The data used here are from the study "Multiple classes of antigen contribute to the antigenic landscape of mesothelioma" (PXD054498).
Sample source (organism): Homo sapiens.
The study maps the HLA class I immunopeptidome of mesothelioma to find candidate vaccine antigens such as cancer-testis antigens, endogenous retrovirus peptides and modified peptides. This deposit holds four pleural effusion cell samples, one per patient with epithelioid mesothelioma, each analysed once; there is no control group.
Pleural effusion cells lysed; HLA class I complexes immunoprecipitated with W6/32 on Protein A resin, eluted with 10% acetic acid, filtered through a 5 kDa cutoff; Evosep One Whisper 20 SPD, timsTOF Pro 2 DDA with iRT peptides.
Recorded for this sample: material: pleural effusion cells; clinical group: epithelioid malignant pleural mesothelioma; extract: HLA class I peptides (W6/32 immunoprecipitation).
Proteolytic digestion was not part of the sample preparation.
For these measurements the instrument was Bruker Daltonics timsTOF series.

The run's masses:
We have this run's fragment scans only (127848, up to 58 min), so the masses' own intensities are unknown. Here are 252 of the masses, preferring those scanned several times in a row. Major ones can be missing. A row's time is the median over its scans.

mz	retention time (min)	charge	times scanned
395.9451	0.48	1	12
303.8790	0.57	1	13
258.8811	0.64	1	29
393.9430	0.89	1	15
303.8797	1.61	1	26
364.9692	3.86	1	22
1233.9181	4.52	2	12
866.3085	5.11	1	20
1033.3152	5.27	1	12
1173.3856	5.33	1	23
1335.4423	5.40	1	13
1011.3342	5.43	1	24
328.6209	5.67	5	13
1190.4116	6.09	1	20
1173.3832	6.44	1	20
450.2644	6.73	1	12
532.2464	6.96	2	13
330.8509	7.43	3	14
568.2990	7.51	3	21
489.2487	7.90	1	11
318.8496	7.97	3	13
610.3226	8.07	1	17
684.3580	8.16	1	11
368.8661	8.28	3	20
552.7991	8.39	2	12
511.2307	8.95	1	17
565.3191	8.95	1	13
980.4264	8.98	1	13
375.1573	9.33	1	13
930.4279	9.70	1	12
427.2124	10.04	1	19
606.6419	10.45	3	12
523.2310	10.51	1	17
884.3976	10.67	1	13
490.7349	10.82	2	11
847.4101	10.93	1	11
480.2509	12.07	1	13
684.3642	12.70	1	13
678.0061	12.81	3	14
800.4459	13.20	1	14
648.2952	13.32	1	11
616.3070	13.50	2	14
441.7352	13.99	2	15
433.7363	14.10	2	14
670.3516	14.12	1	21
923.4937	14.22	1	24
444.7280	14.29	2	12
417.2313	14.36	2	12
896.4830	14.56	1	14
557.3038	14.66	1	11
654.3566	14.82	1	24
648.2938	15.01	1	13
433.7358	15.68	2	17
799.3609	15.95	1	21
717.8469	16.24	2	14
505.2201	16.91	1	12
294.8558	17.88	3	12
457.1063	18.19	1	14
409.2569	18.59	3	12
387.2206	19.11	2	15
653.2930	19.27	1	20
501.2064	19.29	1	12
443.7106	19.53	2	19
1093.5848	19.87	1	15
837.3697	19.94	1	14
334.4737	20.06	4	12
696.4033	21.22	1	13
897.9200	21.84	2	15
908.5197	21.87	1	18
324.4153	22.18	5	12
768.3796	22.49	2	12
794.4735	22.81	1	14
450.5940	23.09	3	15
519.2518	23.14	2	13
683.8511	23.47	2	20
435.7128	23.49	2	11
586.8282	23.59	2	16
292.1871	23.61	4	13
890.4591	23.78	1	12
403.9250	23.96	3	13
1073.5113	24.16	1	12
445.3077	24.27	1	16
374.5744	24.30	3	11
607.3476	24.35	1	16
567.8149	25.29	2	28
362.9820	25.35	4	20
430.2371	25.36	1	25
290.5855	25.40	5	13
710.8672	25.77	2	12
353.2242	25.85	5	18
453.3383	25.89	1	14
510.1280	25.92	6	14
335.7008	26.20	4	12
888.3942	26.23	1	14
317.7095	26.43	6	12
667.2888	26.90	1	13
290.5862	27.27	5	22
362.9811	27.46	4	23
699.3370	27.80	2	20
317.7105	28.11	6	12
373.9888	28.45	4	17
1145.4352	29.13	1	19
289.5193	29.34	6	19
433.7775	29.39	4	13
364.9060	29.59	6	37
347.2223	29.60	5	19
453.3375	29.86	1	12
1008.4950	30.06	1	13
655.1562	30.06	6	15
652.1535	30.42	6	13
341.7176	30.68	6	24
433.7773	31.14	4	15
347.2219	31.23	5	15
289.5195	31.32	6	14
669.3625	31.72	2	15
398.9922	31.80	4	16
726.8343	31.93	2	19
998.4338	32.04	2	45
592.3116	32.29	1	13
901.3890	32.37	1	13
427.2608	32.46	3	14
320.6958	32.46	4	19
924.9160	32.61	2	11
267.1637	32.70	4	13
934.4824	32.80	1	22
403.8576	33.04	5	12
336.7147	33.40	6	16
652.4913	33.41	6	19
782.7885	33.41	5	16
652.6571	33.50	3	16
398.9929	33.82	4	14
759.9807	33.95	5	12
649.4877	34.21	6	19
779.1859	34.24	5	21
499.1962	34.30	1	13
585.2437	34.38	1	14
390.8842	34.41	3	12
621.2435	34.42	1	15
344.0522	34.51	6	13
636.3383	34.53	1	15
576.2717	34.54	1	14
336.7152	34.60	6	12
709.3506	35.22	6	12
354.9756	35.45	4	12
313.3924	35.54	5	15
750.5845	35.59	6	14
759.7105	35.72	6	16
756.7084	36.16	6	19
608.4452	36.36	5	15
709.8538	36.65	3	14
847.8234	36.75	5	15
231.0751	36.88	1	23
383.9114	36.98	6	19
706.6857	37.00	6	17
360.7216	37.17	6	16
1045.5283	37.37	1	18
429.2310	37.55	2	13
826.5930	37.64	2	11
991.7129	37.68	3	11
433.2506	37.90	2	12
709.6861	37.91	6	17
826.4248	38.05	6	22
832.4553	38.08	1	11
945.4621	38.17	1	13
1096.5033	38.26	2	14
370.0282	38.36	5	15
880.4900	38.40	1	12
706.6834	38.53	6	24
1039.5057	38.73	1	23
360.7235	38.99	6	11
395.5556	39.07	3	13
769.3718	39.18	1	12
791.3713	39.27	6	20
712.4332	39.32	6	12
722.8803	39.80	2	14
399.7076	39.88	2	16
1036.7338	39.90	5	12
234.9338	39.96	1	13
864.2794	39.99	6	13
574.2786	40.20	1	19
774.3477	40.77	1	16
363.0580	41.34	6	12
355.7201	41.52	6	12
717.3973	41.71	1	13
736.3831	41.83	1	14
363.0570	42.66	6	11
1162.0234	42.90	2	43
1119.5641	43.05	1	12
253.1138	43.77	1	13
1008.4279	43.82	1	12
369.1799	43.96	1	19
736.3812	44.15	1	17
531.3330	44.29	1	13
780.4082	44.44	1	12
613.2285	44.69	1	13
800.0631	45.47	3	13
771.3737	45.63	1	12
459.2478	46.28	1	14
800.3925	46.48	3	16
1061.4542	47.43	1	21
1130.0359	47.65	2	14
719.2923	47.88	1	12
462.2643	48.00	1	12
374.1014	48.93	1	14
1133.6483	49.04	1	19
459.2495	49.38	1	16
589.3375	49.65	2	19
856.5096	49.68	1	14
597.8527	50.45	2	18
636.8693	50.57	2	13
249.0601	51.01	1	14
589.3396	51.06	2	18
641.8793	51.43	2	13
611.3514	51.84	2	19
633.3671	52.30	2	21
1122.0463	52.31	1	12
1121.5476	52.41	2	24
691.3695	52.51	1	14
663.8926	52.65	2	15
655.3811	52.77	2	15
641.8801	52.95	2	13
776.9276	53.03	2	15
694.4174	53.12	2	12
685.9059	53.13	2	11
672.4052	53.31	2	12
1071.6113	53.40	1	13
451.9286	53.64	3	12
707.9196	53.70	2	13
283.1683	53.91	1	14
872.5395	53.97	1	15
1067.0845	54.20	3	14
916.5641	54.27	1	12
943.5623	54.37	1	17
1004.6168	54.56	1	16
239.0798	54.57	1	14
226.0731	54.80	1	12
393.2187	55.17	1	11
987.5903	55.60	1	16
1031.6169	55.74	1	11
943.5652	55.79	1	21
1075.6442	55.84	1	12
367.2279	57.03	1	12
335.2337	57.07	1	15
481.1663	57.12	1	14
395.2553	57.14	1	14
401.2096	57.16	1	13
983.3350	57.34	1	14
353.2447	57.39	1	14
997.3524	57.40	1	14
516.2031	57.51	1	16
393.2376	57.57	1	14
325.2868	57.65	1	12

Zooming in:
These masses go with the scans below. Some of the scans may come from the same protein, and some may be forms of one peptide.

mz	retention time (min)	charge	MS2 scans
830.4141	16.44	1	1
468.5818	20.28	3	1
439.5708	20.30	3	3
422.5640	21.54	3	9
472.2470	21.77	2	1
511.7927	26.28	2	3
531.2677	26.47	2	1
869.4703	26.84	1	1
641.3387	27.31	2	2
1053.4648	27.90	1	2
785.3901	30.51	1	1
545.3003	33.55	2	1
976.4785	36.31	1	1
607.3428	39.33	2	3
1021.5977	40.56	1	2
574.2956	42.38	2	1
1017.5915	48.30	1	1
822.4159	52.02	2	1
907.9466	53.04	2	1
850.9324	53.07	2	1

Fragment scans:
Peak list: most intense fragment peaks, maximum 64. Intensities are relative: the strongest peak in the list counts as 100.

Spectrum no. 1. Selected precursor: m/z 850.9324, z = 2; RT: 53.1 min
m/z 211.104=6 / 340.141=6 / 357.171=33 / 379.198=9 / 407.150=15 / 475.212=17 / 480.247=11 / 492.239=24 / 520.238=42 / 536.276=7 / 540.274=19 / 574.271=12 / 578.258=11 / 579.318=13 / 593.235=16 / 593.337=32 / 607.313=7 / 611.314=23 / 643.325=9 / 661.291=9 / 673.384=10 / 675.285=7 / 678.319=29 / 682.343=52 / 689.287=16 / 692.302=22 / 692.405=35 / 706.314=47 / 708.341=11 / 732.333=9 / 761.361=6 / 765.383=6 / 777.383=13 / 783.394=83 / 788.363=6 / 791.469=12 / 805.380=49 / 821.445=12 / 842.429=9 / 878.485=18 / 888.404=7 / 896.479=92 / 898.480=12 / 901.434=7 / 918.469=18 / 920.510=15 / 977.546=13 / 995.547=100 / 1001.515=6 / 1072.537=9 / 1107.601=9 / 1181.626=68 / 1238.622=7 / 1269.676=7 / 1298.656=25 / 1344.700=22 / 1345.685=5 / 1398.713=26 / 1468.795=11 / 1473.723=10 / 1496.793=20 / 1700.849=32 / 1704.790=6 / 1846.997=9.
Fragment ions: y5 = 540.274, y6 +A = 611.314, y7 +A = 682.343, y8 +T = 783.394, y9 +L = 896.479, y10 +V = 995.547, y11 +W = 1181.626, y12 +Y = 1344.700, y13 +E = 1473.723, b3 +INE = 357.171, b4 +Y = 520.238, b5 +W = 706.314, b6 +V = 805.380, b7 +L = 918.469, b11 = 1298.656, b13 +VV = 1496.793, y8-H2O = 765.383, y9-H2O = 878.485, y10-H2O = 977.546, b2-NH3 = 211.104, b3-NH3 = 340.141, b5-NH3 = 689.287, b6-NH3 = 788.363, b7-NH3 = 901.434, b8-H2O = 1001.515, b9-H2O = 1072.537, a4 = 492.239, a5 = 678.319, a6 = 777.383, a13 = 1468.795, precursor-NH3 2+ = 842.429, precursor = 1700.849, internal NEY = 407.150, internal EYWV = 578.258, internal NEYW = 593.235, y12 isotope = 1345.685
Peptide call: INEYWVLTAAHVVEG
Conf.: secure, 99%
Source protein: Complement C1s subcomponent (C1S, P09871)

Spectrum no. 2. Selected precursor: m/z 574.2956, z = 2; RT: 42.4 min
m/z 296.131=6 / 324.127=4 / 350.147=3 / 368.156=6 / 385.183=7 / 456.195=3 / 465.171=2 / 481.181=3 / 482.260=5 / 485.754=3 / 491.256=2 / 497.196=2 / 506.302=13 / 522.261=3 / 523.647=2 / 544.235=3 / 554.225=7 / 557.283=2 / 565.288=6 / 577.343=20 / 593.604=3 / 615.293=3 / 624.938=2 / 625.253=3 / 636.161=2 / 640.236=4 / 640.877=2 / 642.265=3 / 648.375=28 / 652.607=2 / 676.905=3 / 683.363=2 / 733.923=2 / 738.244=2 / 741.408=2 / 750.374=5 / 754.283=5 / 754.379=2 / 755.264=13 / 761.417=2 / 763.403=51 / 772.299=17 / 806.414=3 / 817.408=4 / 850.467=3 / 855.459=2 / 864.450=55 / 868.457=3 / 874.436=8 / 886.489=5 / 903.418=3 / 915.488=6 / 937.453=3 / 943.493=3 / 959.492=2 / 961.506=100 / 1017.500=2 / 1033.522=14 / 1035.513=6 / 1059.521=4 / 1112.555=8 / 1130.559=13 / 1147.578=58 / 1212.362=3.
Fragment ions: y4 = 506.302, y5 +A = 577.343, y6 +A = 648.375, y7 +D = 763.403, y8 +T = 864.450, y9 +P = 961.506, b3 +WPT = 385.183, y9-H2O = 943.493, precursor-H2O 2+ = 565.288, precursor = 1147.578
Peptide call: WPTDAAFRAL
Conf.: secure, 99%
Source protein: Stabilin-1 (STAB1, Q9NY15)

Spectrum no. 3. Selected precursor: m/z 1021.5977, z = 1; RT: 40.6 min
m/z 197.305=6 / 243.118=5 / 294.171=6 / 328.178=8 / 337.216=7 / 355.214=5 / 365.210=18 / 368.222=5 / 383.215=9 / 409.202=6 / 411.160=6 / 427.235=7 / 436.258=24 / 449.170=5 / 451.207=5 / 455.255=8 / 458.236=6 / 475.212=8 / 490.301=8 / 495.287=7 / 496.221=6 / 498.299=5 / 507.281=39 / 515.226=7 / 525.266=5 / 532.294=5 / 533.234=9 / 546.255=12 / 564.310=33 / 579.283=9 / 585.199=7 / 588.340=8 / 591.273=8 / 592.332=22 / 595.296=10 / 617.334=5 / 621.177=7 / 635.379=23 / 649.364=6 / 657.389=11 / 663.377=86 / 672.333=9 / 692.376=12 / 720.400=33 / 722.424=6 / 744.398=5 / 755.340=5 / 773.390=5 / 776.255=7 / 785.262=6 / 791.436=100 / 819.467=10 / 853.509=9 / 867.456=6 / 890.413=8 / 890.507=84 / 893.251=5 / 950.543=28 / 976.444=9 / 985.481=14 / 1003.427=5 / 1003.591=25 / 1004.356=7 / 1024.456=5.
Fragment ions: y8 = 657.389, y10 +PV = 853.509, b5 = 436.258, b7 +AG = 564.310, b8 +V = 663.377, b9 +G = 720.400, b10 +A = 791.436, b11 +V = 890.507, a8 = 635.379, precursor-H2O = 1003.591, internal PPVA = 365.210, internal PVAAGV = 495.287
Peptide call: APPVAAGVGAVL
Conf.: secure, 99%
Source protein: Stabilin-1 (STAB1, Q9NY15)

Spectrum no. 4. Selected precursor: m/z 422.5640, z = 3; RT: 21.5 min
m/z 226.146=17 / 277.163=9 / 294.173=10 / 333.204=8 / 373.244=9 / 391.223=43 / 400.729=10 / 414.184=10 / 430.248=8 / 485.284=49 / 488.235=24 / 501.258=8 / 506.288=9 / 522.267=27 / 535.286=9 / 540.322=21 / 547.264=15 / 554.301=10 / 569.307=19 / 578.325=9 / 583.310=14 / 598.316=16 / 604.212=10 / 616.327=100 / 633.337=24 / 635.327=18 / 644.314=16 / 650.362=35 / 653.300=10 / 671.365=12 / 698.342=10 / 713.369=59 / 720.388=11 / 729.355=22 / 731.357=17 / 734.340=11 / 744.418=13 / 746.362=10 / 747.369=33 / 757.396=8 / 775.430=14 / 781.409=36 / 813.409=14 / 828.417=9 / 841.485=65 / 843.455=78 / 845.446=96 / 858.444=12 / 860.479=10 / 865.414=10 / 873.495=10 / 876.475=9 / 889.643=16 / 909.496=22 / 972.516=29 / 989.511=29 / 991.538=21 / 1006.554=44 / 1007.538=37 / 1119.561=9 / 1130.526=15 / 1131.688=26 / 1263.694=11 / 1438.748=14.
Fragment ions: y2 +KF = 294.173, y3 +P = 391.223, y4 +M = 522.267, y5 +K = 650.362, y6 +M = 781.409, y7 +K = 909.496, y8 +P = 1006.554, y9 2+ +M = 569.307, b4 = 485.284, b5 +M = 616.327, b6 +K = 744.418, b8 +MP = 972.516, y5-NH3 = 633.337, y8-NH3 = 989.511, b5-H2O = 598.316, b7-NH3 = 858.444, internal MPKM = 488.235, internal PKMKMP = 713.369
Peptide call: KMPKMKMPKF
Conf.: secure, 99%
Source protein: Neuroblast differentiation-associated protein AHNAK (AHNAK, Q09666)

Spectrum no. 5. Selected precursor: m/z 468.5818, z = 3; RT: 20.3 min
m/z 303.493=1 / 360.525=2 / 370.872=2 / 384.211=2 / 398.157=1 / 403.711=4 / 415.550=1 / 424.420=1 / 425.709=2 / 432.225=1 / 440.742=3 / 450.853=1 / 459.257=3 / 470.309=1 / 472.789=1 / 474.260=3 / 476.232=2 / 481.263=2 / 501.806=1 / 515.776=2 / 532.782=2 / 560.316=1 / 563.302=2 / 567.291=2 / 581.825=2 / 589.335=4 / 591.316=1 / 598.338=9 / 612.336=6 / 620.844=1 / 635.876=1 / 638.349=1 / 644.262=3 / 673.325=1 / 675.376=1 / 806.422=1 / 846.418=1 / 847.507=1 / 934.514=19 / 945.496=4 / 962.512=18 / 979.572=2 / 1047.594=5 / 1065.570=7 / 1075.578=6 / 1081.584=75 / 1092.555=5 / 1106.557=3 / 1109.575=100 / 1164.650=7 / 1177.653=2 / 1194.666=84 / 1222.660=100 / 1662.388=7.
Fragment ions: b4 = 563.302, b6 +KD = 806.422, b6 2+ = 403.711, b7 2+ +G = 432.225, b8 +V = 962.512, b9 +F = 1109.575, b10 +L = 1222.660, b7-NH3 = 846.418, b9-NH3 = 1092.555, a8 = 934.514, a9 = 1081.584, a10 = 1194.666
Peptide call: SYRRKDGVFLY
Conf.: secure, 99%
Source protein: Large ribosomal subunit protein uL14 (RPL23, P62829)

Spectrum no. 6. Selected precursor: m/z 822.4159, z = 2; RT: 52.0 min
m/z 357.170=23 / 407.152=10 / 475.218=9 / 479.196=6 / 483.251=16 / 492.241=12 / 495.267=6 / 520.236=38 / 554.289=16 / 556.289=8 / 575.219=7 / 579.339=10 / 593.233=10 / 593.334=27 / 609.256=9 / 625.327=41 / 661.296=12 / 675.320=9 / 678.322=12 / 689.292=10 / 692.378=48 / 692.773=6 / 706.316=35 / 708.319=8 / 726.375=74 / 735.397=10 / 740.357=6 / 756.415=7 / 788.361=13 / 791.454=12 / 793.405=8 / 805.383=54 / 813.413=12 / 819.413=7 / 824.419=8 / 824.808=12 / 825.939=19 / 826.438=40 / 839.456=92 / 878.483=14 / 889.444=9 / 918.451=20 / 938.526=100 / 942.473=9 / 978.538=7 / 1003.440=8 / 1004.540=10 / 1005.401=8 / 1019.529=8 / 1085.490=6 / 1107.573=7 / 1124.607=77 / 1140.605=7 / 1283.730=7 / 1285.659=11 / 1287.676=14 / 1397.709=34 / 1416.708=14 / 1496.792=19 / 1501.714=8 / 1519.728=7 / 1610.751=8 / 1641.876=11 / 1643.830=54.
Compared with scan 1, this peptide measures about 57.03 Da lighter. Recurring here: scan 1's b3, b4, b5, b6 and b13. Moved by the same mass: scan 1's y5 to 483.251 (y4 here), y6 to 554.289 (y5 here), y8 to 726.375 (y7 here), y9 to 839.456 (y8 here), y10 to 938.526 (y9 here).
Fragment ions: y4 = 483.251, y5 +A = 554.289, y6 +A = 625.327, y7 +T = 726.375, y8 +L = 839.456, y9 +V = 938.526, y10 +W = 1124.607, y11 +Y = 1287.676, y12 +E = 1416.708, b3 +INE = 357.170, b4 +Y = 520.236, b5 +W = 706.316, b6 +V = 805.383, b8 +LT = 1019.529, b12 = 1397.709, b13 +V = 1496.792, b5-NH3 = 689.292, b6-NH3 = 788.361, a4 = 492.241, a5 = 678.322, precursor-H2O 2+ = 813.413, precursor = 1643.830, internal NEY = 407.152, internal EYW = 479.196, internal NEYW = 593.233
Peptide call: INEYWVLTAAHVVE
Conf.: secure, 99%
Source protein: Complement C1s subcomponent (C1S, P09871)

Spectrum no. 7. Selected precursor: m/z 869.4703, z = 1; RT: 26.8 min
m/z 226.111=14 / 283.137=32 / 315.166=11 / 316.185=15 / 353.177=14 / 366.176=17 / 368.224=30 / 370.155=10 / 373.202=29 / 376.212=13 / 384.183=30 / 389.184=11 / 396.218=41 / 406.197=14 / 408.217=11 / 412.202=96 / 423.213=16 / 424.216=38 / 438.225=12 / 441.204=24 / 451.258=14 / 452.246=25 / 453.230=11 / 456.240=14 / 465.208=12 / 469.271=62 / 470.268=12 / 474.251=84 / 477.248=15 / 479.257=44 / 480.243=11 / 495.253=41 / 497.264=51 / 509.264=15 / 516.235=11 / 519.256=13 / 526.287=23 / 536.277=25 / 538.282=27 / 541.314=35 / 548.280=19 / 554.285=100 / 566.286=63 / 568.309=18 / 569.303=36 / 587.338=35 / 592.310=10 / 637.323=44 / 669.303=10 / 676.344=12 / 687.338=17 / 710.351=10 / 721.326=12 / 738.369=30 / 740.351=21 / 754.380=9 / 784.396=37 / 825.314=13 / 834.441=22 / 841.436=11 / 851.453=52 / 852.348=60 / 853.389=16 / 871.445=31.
Fragment ions: y3 +PSL = 316.185, y4 +G = 373.202, y5 +T = 474.251, y6 +I = 587.338, b3 +GPQ = 283.137, b4 +I = 396.218, b5 +T = 497.264, b6 +G = 554.285, b8 +PS = 738.369, y5-H2O = 456.240, b5-H2O = 479.257, b5-NH3 = 480.243, b6-H2O = 536.277, a4 = 368.224, a5 = 469.271, a6 = 526.287, precursor-H2O = 851.453, a5 isotope = 470.268
Peptide call: GPQITGPSL
Conf.: secure, 99%
Source protein: Neuroblast differentiation-associated protein AHNAK (AHNAK, Q09666)

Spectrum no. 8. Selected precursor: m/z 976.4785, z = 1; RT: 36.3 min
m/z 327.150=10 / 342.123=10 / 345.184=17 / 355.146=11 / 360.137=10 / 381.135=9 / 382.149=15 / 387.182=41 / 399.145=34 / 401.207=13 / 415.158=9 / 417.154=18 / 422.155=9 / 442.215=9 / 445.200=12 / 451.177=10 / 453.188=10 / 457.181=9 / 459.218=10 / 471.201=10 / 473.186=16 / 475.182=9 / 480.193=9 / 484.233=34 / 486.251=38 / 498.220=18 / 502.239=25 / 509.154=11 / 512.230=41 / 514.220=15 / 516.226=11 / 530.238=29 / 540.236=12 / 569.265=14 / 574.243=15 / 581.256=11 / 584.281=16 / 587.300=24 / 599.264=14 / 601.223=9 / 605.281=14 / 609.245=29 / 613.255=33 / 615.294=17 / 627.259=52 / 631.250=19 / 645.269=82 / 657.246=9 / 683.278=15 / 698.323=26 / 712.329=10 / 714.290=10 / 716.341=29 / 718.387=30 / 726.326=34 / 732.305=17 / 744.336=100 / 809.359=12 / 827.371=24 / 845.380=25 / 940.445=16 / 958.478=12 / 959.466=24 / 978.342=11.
Fragment ions: y7 = 718.387, b3 +EET = 360.137, b4 +G = 417.154, b5 +I = 530.238, b6 +D = 645.269, b7 +V = 744.336, b8 +T = 845.380, b4-H2O = 399.145, b5-H2O = 512.230, b6-H2O = 627.259, b7-H2O = 726.326, b8-H2O = 827.371, a5 = 502.239, a7 = 716.341, precursor-H2O = 958.478, precursor-NH3 = 959.466, internal TGID = 387.182
Peptide call: EETGIDVTL
Conf.: secure, 99%
Source protein: Neuroblast differentiation-associated protein AHNAK (AHNAK, Q09666)

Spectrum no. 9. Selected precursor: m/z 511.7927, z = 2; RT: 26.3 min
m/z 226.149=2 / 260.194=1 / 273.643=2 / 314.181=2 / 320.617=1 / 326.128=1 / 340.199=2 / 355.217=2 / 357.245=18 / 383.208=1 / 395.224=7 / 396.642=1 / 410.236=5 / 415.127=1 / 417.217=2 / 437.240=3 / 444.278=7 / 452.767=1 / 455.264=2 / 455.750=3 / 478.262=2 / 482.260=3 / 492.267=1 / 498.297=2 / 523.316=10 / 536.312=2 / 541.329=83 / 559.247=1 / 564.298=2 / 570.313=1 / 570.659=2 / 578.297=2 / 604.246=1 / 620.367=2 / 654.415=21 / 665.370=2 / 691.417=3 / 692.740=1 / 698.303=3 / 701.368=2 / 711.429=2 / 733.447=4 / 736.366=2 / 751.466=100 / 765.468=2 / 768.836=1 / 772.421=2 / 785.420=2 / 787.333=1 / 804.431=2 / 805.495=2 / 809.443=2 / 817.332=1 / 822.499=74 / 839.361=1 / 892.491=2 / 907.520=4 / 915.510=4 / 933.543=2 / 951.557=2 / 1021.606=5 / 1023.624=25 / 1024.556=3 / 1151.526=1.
Fragment ions: y2 +KL = 260.194, y3 +P = 357.245, y4 +S = 444.278, y5 +P = 541.329, y6 +L = 654.415, y7 +P = 751.466, y8 +A = 822.499, y9 +E = 951.557, b5 = 482.260, y5-H2O = 523.316, y7-H2O = 733.447, y9-H2O = 933.543, b9-H2O 2+ = 437.240, internal PK = 226.149, internal PLPS = 395.224, internal PSPK = 410.236, internal PLPSPK = 620.367
Peptide call: AEAPLPSPKL
Conf.: secure, 99%
Source protein: Neuroblast differentiation-associated protein AHNAK (AHNAK, Q09666)

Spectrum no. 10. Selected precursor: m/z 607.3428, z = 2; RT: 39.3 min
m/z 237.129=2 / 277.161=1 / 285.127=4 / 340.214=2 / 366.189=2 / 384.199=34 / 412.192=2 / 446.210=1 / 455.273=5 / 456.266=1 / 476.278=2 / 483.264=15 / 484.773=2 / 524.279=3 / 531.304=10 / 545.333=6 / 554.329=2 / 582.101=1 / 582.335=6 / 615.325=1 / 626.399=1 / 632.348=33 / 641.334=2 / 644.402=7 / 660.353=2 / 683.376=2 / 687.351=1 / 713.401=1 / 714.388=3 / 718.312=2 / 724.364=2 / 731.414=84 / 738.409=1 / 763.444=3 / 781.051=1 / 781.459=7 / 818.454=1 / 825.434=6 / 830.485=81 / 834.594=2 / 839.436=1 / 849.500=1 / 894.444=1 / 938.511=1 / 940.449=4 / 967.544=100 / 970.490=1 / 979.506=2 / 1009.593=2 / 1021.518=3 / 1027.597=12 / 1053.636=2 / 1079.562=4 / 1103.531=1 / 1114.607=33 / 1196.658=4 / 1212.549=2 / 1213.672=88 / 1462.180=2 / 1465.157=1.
Fragment ions: y4 = 531.304, y5 +T = 632.348, y6 +V = 731.414, y7 +V = 830.485, y8 +H = 967.544, y9 +F = 1114.607, b3 +VFH = 384.199, b4 +V = 483.264, b5 +V = 582.335, b6 +T = 683.376, b9 +GLR = 1009.593, y3-H2O = 456.266, y5-NH3 = 615.325, y6-H2O = 713.401, y6-NH3 = 714.388, b3-H2O = 366.189, a4 = 455.273, precursor = 1213.672, internal HV = 237.129, internal FH = 285.127
Peptide call: VFHVVTGLRW
Conf.: secure, 99%
Source protein: Stabilin-1 (STAB1, Q9NY15)

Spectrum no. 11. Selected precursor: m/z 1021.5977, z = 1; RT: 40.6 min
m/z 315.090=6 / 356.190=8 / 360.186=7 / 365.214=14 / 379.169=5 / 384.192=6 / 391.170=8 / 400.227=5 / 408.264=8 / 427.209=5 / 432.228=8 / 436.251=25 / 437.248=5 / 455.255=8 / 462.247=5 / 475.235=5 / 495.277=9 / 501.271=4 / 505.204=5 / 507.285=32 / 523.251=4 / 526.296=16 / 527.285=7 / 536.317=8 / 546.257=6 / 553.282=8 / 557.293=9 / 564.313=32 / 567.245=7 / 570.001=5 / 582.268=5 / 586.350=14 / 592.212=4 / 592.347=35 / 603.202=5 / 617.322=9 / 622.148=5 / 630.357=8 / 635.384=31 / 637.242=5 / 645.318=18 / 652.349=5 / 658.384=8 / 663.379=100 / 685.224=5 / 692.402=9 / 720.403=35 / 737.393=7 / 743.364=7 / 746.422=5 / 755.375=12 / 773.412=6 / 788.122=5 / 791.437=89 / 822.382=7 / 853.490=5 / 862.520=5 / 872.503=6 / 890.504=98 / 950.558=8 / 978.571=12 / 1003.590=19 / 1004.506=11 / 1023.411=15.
The same precursor as scan 3 and at about the same time. The peaks in common include that scan's b5, b7, b8, b9, b10, b11 and y10.
Fragment ions: y7 = 586.350, y10 +PVA = 853.490, y11 +P = 950.558, b4 = 365.214, b5 +A = 436.251, b6 +A = 507.285, b7 +G = 564.313, b8 +V = 663.379, b9 +G = 720.403, b10 +A = 791.437, b11 +V = 890.504, b10-H2O = 773.412, b11-H2O = 872.503, a7 = 536.317, a8 = 635.384, a9 = 692.402, precursor-H2O = 1003.590, b5 isotope = 437.248
Peptide call: APPVAAGVGAVL
Conf.: secure, 99%
Source protein: Stabilin-1 (STAB1, Q9NY15)

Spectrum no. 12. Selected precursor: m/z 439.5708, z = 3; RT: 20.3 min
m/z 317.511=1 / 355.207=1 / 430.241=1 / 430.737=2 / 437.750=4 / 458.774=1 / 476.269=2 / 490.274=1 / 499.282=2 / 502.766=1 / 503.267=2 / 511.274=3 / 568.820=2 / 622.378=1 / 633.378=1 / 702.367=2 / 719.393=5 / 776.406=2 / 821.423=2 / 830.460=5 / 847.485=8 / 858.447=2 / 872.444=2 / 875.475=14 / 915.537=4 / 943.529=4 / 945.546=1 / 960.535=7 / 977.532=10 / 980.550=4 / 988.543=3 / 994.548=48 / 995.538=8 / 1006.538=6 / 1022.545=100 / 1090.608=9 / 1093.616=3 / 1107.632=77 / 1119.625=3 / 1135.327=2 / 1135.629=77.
Against scan 5, the neutral mass is about 87.03 Da lighter. Shifted by that mass: scan 5's b4 to 476.269 (b3 here), b6 to 719.393 (b5 here), b8 to 875.475 (b7 here), b9 to 1022.545 (b8 here), b10 to 1135.629 (b9 here).
Fragment ions: y8 2+ = 499.282, b3 +YRR = 476.269, b5 +KD = 719.393, b6 +G = 776.406, b7 +V = 875.475, b8 +F = 1022.545, b9 +L = 1135.629, y8-H2O 2+ = 490.274, y9-NH3 2+ = 568.820, b5-NH3 = 702.367, b7-NH3 = 858.447, b8-H2O 2+ = 502.766, b8-NH3 2+ = 503.267, a7 = 847.485, a8 = 994.548, a9 = 1107.632, a8 isotope = 995.538
Peptide call: YRRKDGVFLY
Conf.: secure, 99%
Source protein: Large ribosomal subunit protein uL14 (RPL23, P62829)

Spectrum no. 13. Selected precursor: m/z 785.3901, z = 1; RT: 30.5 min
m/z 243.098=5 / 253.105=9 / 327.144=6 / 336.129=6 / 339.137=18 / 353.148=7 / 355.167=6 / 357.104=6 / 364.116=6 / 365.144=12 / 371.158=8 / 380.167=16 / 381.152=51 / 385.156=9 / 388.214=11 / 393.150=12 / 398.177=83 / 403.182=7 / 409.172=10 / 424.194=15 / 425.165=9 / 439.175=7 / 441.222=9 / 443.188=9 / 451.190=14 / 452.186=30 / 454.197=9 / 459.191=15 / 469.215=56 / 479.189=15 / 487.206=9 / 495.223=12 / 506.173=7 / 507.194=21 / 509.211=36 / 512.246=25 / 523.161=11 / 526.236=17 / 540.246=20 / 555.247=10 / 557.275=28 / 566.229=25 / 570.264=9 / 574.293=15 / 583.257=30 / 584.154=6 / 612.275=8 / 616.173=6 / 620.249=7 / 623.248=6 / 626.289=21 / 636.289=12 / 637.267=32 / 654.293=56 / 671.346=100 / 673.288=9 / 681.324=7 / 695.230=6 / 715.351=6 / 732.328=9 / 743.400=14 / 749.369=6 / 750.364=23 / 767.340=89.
Fragment ions: y5 = 388.214, y6 +W = 574.293, y7 +P = 671.346, b3 +NPW = 398.177, b4 +A = 469.215, b5 +G = 526.236, b6 +G = 583.257, b7 +A = 654.293, b4-NH3 = 452.186, b5-NH3 = 509.211, b6-NH3 = 566.229, b7-H2O = 636.289, b7-NH3 = 637.267, a4 = 441.222, internal PWA = 355.167, internal PWAGGA = 540.246
Peptide call: NPWAGGAL
Conf.: secure, 99%
Source protein: Complement C1s subcomponent (C1S, P09871)

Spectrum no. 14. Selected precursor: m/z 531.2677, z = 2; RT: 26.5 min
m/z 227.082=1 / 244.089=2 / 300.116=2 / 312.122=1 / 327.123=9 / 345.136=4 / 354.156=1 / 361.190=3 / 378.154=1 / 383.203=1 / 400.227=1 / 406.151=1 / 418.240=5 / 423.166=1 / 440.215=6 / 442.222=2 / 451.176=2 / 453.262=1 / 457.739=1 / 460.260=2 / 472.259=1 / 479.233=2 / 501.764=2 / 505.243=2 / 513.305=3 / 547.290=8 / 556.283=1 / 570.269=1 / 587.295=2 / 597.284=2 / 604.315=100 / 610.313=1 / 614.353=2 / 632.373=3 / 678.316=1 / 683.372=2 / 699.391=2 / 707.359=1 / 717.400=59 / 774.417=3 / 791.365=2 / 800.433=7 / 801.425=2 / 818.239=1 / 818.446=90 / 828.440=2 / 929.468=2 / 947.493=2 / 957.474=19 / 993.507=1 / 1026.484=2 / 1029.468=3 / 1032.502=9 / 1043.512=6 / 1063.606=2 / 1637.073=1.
Fragment ions: y2 +RW = 361.190, y3 +V = 460.260, y4 +S = 547.290, y5 +G = 604.315, y6 +I = 717.400, y7 +T = 818.446, y8 +E = 947.493, b2 +NE = 244.089, b3 +T = 345.136, y5-NH3 = 587.295, y6-H2O = 699.391, y7-H2O = 800.433, y7-NH3 = 801.425, y8-H2O = 929.468, b3-H2O = 327.123, b4-H2O = 440.215, internal GSVR = 400.227
Peptide call: NETIGSVRW
Conf.: secure, 99%
Source protein: Ubiquitin carboxyl-terminal hydrolase 24 (USP24, Q9UPU5)

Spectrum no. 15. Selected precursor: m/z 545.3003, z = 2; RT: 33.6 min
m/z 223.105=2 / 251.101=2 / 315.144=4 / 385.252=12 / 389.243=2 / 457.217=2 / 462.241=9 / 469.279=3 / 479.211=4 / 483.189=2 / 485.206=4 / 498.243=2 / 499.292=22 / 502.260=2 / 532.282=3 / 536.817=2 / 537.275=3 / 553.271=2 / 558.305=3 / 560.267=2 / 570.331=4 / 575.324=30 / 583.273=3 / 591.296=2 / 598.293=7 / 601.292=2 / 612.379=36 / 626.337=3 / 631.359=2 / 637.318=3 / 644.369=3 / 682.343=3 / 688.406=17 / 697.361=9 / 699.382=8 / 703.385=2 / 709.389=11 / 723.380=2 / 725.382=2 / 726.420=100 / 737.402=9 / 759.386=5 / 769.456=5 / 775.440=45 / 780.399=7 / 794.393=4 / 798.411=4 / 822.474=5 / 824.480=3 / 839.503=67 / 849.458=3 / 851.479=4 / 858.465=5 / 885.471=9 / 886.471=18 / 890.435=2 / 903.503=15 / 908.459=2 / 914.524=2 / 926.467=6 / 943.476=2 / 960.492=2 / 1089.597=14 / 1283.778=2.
Fragment ions: y3 +PRL = 385.252, y4 +N = 499.292, y5 +L = 612.379, y6 +N = 726.420, y7 +I = 839.503, b2 +SY = 251.101, y6-NH3 = 709.389, y7-NH3 = 822.474, a2 = 223.105, precursor = 1089.597
Peptide call: SYINLNPRL
Conf.: secure, 99%
Source protein: Ubiquitin carboxyl-terminal hydrolase 24 (USP24, Q9UPU5)
Probably co-isolated: GEQSLLTRW, 2+, precursor 545.28. Ions: y3 = 462.241, y4 = 575.324, y5 = 688.406, y6 = 775.440, b8 = 885.471, y7 = 903.503

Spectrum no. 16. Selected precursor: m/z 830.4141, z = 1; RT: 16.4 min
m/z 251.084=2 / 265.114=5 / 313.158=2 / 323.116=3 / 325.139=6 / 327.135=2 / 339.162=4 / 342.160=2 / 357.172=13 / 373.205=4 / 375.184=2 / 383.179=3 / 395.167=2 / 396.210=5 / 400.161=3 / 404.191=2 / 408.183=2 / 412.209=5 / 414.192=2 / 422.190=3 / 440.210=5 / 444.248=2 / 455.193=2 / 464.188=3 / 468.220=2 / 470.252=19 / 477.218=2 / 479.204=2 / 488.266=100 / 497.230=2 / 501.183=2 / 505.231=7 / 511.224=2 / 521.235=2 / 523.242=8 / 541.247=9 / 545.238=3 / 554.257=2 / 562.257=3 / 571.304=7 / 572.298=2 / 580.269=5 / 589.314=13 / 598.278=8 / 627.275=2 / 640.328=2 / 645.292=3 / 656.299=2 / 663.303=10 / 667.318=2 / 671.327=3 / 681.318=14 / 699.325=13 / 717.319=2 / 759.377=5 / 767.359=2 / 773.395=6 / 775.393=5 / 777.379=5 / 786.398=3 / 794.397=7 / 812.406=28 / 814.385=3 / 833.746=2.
Fragment ions: y5 = 488.266, y6 +T = 589.314, y8 +PS = 773.395, b5 = 440.210, b7 +TG = 598.278, b8 +T = 699.325, y4-H2O = 373.205, y5-H2O = 470.252, y6-H2O = 571.304, b6-H2O = 523.242, b7-H2O = 580.269, b8-H2O = 681.318, a5 = 412.209, a8 = 671.327, precursor-H2O = 812.406, internal TPTG = 357.172, y6-H2O isotope = 572.298
Peptide call: GPSTPTGTL
Conf.: secure, 99%
Source protein: Neuroblast differentiation-associated protein AHNAK (AHNAK, Q09666)

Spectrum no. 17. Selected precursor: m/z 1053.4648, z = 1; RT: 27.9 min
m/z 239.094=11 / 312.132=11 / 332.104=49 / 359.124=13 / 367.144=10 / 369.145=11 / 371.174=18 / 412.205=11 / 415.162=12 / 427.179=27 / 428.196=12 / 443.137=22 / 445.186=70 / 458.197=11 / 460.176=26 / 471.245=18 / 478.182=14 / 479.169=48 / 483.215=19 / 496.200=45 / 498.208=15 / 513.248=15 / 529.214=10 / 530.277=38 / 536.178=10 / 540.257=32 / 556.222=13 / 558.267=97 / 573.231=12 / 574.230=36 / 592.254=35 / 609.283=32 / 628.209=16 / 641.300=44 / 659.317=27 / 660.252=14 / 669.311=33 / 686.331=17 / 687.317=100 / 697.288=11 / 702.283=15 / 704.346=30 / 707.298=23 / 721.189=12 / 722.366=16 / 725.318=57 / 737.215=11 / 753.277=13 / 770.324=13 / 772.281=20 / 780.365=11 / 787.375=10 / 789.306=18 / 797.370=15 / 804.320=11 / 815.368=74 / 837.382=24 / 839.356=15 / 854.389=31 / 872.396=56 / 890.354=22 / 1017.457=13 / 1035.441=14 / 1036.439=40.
Fragment ions: y2 +GY = 239.094, y4 +EQ = 496.200, y5 +L = 609.283, y6 +L = 722.366, y7 +D = 837.382, b3 +SED = 332.104, b4 +L = 445.186, b5 +L = 558.267, b6 +E = 687.317, b7 +Q = 815.368, b8 +G = 872.396, y4-H2O = 478.182, y4-NH3 = 479.169, y5-NH3 = 592.254, y6-H2O = 704.346, b4-H2O = 427.179, b5-H2O = 540.257, b6-H2O = 669.311, b7-H2O = 797.370, b8-H2O = 854.389, a5 = 530.277, a6 = 659.317, a7 = 787.375, precursor-H2O = 1035.441, precursor-NH3 = 1036.439, internal EDLL = 471.245
Peptide call: SEDLLEQGY
Conf.: secure, 99%
Source protein: Stabilin-1 (STAB1, Q9NY15)

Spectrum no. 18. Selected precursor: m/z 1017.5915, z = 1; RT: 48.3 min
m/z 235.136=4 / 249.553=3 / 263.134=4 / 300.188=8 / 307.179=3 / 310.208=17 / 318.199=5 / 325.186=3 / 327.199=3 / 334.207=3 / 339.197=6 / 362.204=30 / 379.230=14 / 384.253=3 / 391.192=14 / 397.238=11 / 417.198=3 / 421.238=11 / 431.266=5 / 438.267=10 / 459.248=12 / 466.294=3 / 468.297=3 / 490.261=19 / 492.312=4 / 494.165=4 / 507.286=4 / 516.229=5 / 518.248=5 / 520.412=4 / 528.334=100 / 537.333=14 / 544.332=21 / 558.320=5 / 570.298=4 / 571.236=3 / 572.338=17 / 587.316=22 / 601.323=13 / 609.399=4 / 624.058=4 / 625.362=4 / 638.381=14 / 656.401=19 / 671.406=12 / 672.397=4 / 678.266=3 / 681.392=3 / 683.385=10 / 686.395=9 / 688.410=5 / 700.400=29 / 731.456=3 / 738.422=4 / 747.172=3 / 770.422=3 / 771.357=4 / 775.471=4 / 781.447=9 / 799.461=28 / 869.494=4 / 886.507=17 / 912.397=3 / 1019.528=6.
Fragment ions: y3 +VSL = 318.199, y5 +PI = 528.334, y6 +Q = 656.401, b2 +VY = 263.134, b3 +V = 362.204, b4 +Q = 490.261, b5 +P = 587.316, b6 +I = 700.400, b7 +V = 799.461, b8 +S = 886.507, y3-H2O = 300.188, y6-H2O = 638.381, y7-NH3 = 738.422, b5-NH3 = 570.298, b6-NH3 = 683.385, b7-H2O = 781.447, a2 = 235.136, a3 = 334.207, a6 = 672.397, internal PIV = 310.208, internal VQP = 325.186, internal QPI = 339.197, internal YVQ = 391.192, internal PIVS = 397.238, internal VQPI = 438.267
Peptide call: VYVQPIVSL
Conf.: secure, 99%
Source protein: OX-2 membrane glycoprotein (CD200, P41217)

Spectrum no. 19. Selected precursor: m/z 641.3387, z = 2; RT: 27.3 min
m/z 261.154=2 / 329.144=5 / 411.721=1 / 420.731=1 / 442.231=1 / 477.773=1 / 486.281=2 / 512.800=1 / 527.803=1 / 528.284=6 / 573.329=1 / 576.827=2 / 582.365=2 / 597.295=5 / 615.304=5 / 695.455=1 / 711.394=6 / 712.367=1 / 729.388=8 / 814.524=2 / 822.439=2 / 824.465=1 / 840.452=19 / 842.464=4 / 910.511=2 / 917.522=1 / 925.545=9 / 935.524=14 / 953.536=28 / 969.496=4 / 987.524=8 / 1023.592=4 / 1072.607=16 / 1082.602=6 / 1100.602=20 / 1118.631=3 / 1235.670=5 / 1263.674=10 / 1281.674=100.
Fragment ions: y2 +FY = 329.144, y3 +L = 442.231, y7 = 910.511, y8 +L = 1023.592, y9 2+ +E = 576.827, b5 = 615.304, b6 +P = 712.367, b7 +K = 840.452, b7 2+ = 420.731, b8 +L = 953.536, b9 +F = 1100.602, b5-H2O = 597.295, b7-H2O = 822.439, b7-H2O 2+ = 411.721, b8-H2O = 935.524, b9-H2O = 1082.602, a8 = 925.545, a9 = 1072.607, precursor = 1281.674
Peptide call: EELRSPKLFY
Conf.: secure, 99%
Source protein: Serpin H1 (SERPINH1, P50454)

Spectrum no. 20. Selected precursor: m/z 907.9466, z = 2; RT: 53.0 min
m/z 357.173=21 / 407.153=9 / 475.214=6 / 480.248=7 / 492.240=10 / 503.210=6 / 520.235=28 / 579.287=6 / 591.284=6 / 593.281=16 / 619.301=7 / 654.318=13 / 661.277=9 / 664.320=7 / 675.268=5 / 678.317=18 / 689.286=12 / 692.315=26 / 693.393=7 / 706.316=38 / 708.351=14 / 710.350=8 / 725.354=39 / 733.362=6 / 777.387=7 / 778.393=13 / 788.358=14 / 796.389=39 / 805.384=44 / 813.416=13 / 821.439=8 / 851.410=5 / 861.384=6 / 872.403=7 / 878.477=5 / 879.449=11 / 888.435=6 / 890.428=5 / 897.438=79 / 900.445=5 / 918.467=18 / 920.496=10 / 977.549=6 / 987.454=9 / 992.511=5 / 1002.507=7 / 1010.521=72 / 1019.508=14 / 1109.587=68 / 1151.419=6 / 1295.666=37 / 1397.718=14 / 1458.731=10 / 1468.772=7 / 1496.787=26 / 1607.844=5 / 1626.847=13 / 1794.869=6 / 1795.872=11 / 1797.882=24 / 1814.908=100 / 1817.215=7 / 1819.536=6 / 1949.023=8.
Compared with scan 1, the neutral mass is about 114.03 Da heavier. Recurring here: that scan's b3, b4, b5, b6, b7 and b13. Shifted by that mass: scan 1's y5 to 654.318 (y6 here), y6 to 725.354 (y7 here), y7 to 796.389 (y8 here), y8 to 897.438 (y9 here), y9 to 1010.521 (y10 here).
Fragment ions: y6 = 654.318, y7 +A = 725.354, y8 +A = 796.389, y9 +T = 897.438, y10 +L = 1010.521, y11 +V = 1109.587, y12 +W = 1295.666, y13 +Y = 1458.731, y15 2+ +NE = 851.410, b3 +INE = 357.173, b4 +Y = 520.235, b5 +W = 706.316, b6 +V = 805.384, b7 +L = 918.467, b8 +T = 1019.508, b12 = 1397.718, b13 +V = 1496.787, b14 2+ +E = 813.416, y10-H2O = 992.511, b4-NH3 = 503.210, b5-NH3 = 689.286, b6-NH3 = 788.358, a4 = 492.240, a5 = 678.317, a6 = 777.387, a13 = 1468.772, precursor = 1814.908, internal NEY = 407.153
Peptide call: INEYWVLTAAHVVEGN
Conf.: secure, 99%
Source protein: Complement C1s subcomponent (C1S, P09871)

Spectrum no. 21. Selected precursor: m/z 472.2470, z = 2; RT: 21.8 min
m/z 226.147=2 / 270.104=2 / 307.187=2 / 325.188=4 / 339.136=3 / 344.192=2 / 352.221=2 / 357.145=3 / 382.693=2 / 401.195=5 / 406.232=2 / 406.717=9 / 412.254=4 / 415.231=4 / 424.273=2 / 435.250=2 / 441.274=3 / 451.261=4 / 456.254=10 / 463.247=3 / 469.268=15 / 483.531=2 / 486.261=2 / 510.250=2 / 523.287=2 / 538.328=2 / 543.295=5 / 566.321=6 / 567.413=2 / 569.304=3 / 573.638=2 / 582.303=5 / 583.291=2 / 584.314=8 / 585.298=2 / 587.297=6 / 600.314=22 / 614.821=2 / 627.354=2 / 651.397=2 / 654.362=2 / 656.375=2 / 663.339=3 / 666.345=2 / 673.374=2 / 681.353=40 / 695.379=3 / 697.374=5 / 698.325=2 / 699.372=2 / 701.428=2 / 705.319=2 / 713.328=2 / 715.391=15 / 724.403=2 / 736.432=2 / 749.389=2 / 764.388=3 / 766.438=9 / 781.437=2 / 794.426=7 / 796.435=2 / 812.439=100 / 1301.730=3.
Fragment ions: y3 +PDL = 344.192, y4 +G = 401.195, y6 +VS = 587.297, y7 +K = 715.391, y8 +P = 812.439, b4 = 456.254, b5 +S = 543.295, b6 +G = 600.314, b7 +P = 697.374, b8 2+ +D = 406.717, y6-H2O = 569.304, y8-H2O = 794.426, b6-H2O = 582.303, b6-NH3 = 583.291, precursor-H2O 2+ = 463.247, internal GPD = 270.104, internal PKVS = 412.254, internal PKVSG = 469.268, internal PKVSGP = 566.321
Peptide call: MPKVSGPDL
Conf.: secure, 99%
Source protein: Neuroblast differentiation-associated protein AHNAK (AHNAK, Q09666)

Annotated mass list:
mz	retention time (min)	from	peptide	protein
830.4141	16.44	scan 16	GPSTPTGTL	AHNAK
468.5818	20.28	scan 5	SYRRKDGVFLY	RPL23
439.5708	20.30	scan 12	YRRKDGVFLY	RPL23
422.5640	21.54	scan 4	KMPKMKMPKF	AHNAK
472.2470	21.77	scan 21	MPKVSGPDL	AHNAK
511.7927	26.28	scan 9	AEAPLPSPKL	AHNAK
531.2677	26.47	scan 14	NETIGSVRW	USP24
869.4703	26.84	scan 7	GPQITGPSL	AHNAK
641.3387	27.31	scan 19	EELRSPKLFY	SERPINH1
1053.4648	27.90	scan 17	SEDLLEQGY	STAB1
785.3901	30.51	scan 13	NPWAGGAL	C1S
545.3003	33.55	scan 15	SYINLNPRL	USP24
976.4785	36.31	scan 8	EETGIDVTL	AHNAK
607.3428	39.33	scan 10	VFHVVTGLRW	STAB1
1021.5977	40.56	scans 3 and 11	APPVAAGVGAVL	STAB1
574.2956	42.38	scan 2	WPTDAAFRAL	STAB1
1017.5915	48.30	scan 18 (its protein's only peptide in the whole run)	VYVQPIVSL	CD200 (rests on one peptide)
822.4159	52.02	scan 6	INEYWVLTAAHVVE	C1S
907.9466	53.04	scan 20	INEYWVLTAAHVVEGN	C1S
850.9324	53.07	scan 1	INEYWVLTAAHVVEG	C1S

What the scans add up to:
- Scans 1, 6, 13 and 20: 4 peptides of Complement C1s subcomponent (C1S, P09871). These scans cover residues 457-480 of its 688 residues.
- Scans 2, 3, 10, 11 and 17: 4 peptides of Stabilin-1 (STAB1, Q9NY15). These scans cover residues 486-495, 1655-1663, 1765-1774 and 2473-2484 of its 2570 residues.
- Scans 4, 7, 8, 9, 16 and 21: 6 peptides of Neuroblast differentiation-associated protein AHNAK (AHNAK, Q09666). These scans cover residues 372-380, 447-455, 748-757, 5104-5113, 5294-5302 and 5791-5799 of its 5890 residues.
- Scans 5 and 12: 2 peptides of Large ribosomal subunit protein uL14 (RPL23, P62829). These scans cover residues 87-97 of its 140 residues.
- Scans 14 and 15: 2 peptides of Ubiquitin carboxyl-terminal hydrolase 24 (USP24, Q9UPU5). These scans cover residues 850-858 and 980-988 of its 2620 residues.